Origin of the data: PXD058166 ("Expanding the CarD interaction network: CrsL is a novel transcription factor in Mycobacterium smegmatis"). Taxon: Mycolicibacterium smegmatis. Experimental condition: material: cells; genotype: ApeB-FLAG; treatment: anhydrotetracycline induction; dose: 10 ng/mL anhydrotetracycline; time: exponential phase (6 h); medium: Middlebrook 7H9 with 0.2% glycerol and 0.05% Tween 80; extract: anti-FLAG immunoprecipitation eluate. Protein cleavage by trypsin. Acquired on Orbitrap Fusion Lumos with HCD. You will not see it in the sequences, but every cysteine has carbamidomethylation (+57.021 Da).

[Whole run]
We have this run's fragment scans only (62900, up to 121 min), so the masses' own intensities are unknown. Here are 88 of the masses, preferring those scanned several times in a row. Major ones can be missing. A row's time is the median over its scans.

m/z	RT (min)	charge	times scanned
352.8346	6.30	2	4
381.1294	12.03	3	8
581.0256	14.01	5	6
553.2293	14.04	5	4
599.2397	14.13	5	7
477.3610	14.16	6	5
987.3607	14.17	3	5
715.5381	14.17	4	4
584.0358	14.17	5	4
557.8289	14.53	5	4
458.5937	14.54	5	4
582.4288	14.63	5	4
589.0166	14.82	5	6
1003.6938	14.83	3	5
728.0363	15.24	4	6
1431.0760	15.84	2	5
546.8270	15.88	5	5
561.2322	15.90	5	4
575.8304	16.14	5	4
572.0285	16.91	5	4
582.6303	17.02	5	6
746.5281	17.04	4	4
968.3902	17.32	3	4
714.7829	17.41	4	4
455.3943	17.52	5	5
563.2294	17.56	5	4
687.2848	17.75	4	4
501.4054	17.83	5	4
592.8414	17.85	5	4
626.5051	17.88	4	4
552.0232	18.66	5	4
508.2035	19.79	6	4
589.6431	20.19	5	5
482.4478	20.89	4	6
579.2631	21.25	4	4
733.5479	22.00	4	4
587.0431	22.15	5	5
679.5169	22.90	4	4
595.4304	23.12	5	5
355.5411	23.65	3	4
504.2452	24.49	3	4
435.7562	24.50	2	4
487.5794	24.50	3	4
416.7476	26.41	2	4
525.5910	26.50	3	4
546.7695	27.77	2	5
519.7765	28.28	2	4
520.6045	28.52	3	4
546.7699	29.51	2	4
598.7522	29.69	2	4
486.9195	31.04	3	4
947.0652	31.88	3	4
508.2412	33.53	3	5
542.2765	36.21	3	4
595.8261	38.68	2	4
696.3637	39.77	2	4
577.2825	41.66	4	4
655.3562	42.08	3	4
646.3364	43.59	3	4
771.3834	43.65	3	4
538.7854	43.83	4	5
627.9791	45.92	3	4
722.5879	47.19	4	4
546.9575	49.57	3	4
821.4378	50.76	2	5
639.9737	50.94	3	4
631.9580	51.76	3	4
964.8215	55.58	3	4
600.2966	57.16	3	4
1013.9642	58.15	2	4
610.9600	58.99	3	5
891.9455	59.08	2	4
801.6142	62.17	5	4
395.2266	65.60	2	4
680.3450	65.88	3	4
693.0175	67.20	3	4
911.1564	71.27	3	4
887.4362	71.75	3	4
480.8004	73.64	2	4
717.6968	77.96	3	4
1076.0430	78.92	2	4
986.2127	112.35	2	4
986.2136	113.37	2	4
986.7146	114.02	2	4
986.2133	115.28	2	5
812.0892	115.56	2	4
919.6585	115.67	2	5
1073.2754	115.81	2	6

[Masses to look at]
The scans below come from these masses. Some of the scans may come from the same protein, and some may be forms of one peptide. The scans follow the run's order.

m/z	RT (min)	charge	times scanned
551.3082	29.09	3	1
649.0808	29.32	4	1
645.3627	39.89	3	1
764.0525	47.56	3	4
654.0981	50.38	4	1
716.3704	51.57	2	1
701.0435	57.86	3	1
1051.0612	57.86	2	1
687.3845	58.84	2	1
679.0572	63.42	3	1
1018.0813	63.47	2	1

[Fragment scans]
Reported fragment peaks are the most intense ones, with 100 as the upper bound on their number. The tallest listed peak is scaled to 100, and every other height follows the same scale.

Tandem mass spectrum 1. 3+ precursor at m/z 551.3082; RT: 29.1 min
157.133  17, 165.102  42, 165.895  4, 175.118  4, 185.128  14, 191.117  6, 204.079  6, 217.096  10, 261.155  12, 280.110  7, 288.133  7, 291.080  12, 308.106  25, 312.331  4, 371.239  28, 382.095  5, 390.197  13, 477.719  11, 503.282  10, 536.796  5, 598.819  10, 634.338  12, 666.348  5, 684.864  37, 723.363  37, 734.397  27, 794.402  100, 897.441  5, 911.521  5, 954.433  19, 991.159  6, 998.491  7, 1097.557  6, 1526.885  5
Peaks accounted for: 157.13 a2, 175.12 y1, 185.13 b2, 371.24 y3, 598.82 y11++, 634.34 y12++, 684.86 y13++, 734.40 y14++
Ranking:
* ALVTAGGTREPLDPVR (0.90)

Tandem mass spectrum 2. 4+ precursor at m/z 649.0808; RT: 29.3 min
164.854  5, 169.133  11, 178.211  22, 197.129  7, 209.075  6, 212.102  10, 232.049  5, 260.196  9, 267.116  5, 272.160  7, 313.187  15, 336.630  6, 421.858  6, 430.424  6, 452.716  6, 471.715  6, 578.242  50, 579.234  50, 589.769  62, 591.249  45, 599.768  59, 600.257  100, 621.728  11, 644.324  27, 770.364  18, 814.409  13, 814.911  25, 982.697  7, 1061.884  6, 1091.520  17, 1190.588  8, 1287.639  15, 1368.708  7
Peaks accounted for: 644.32 y11++, 770.36 b8, 814.41 y15++, 814.91 y15++ iso1, 1091.52 y9, 1190.59 y10, 1287.64 y11, 1368.71 y12-H2O
Ranking:
* STVEAAPNPVSGPVPVPVEEHHSTR (0.60)

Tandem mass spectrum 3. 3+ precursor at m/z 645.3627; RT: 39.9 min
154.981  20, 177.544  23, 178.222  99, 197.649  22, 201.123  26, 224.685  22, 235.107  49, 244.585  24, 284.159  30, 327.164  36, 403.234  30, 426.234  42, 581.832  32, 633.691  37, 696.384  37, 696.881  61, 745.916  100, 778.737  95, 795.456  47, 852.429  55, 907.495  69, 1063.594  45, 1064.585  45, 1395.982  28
Peaks accounted for: 327.16 b4-H2O, 426.23 b5-H2O, 581.83 y11++, 696.38 y14++, 696.88 y14++ iso1, 745.92 y15++, 795.46 y16++, 907.50 y8, 1063.59 y10
Ranking:
* AATTVVTGAVGVAAYEGLRK (0.90)

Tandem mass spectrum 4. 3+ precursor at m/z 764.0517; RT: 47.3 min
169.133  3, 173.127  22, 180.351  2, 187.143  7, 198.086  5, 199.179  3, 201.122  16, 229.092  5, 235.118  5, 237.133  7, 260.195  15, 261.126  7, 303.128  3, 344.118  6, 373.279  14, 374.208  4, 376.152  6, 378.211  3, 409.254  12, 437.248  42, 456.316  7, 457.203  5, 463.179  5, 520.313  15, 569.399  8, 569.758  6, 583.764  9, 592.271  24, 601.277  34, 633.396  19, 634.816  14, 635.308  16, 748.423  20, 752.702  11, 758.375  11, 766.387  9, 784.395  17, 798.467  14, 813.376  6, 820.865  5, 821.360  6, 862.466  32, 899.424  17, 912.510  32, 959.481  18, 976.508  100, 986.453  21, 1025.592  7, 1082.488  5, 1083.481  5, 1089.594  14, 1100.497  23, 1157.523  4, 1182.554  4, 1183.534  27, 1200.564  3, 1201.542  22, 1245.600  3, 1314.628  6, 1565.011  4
Peaks accounted for: no assignments
Ranking: unassigned

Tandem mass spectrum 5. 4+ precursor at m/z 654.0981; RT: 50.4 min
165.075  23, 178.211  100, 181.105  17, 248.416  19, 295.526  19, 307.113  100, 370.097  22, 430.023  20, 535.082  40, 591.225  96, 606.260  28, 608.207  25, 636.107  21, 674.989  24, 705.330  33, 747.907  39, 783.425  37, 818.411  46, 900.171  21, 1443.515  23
Peaks accounted for: 181.11 a2, 606.26 b6, 705.33 b7, 747.91 y15++, 783.43 y16++, 818.41 b8
Ranking:
* HAPDANVLVMAAAVADFRPAHVAAAK (0.60)

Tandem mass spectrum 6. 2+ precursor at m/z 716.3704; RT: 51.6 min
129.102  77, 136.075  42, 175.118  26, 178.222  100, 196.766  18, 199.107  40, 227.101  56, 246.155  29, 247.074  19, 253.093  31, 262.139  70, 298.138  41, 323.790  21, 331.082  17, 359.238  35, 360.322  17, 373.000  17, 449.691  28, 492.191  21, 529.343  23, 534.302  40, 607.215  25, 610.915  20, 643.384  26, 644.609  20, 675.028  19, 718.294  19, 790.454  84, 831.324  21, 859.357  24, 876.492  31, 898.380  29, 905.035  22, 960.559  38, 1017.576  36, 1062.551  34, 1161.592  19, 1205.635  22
Peaks accounted for: 175.12 y1, 246.16 y2, 359.24 y3, 529.34 y5, 643.38 y6, 790.45 y7, 960.56 y9, 1017.58 y10
Ranking:
* GAGGGDGGLFNGILAR (0.99)

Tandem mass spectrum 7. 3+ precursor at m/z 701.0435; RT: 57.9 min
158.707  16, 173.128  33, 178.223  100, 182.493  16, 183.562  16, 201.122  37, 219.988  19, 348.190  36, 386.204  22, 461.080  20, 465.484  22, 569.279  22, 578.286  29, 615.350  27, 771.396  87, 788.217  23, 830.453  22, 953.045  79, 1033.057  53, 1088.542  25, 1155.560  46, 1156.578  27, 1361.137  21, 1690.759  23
Peaks accounted for: 348.19 b3, 386.20 y7++, 569.28 y11-H2O++, 578.29 y11++, 771.40 y7, 1155.56 y11
Ranking:
* YLALVATTLPGETPEDIAAR (0.60)

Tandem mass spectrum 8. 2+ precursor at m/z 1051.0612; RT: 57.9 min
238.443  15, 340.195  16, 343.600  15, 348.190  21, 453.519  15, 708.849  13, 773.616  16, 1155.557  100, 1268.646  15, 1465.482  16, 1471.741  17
Peaks accounted for: 348.19 b3, 1155.56 y11, 1268.65 y12
Ranking:
* YLALVATTLPGETPEDIAAR (0.60)

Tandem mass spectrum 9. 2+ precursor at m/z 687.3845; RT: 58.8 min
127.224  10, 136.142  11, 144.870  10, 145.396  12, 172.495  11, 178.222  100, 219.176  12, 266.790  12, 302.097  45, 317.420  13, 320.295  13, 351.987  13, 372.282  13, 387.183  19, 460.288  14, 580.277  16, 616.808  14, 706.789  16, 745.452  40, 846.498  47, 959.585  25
Peaks accounted for: 302.10 b3, 460.29 y4, 745.45 y7, 846.50 y8, 959.59 y9
Ranking:
* ADDLLTATLLTAR (0.90)

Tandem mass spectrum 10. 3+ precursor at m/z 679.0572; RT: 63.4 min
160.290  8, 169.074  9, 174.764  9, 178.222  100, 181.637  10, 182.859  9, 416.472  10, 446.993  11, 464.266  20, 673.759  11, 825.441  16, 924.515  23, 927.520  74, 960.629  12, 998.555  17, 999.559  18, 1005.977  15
Peaks accounted for: 464.27 y9++, 825.44 b8, 924.52 b9, 927.52 y9, 998.56 y10, 999.56 y10 iso1
Ranking:
* IGQQADLVVIAPATADLLAR (0.60)

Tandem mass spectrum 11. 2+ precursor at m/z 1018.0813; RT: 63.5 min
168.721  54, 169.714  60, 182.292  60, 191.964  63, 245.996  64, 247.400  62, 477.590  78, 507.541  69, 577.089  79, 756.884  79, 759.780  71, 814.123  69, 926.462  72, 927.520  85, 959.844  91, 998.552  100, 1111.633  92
Peaks accounted for: 927.52 y9, 998.55 y10, 1111.63 y11
Ranking:
* IGQQADLVVIAPATADLLAR (0.60)

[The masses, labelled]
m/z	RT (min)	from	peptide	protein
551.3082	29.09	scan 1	ALVTAGGTREPLDPVR	coaBC
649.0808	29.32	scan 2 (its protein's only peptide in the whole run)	STVEAAPNPVSGPVPVPVEEHHSTR (uncertain)	Histone-like protein Hns (A0R663), if the peptide is right (rests on one peptide)
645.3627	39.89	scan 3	AATTVVTGAVGVAAYEGLRK	irpA
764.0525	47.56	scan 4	unlabelled	-
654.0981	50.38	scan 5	HAPDANVLVMAAAVADFRPAHVAAAK (uncertain)	coaBC, if the peptide is right
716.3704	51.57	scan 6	GAGGGDGGLFNGILAR	Glycosyl hydrolase family protein 76 (A0QQF8)
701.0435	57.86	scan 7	YLALVATTLPGETPEDIAAR (uncertain)	Glycosyl hydrolase family protein 76 (A0QQF8), if the peptide is right
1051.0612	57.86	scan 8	YLALVATTLPGETPEDIAAR (uncertain)	Glycosyl hydrolase family protein 76 (A0QQF8), if the peptide is right
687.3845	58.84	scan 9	ADDLLTATLLTAR	coaBC
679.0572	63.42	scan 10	IGQQADLVVIAPATADLLAR (uncertain)	coaBC, if the peptide is right
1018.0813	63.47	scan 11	IGQQADLVVIAPATADLLAR (uncertain)	coaBC, if the peptide is right

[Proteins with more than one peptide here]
- Scans 1 and 9: 2 peptides of Coenzyme A biosynthesis bifunctional protein CoaBC (coaBC, A0QWT2). These scans cover residues 100-112 and 192-207 of its 414 residues. Scans 5, 10 and 11 may belong here too.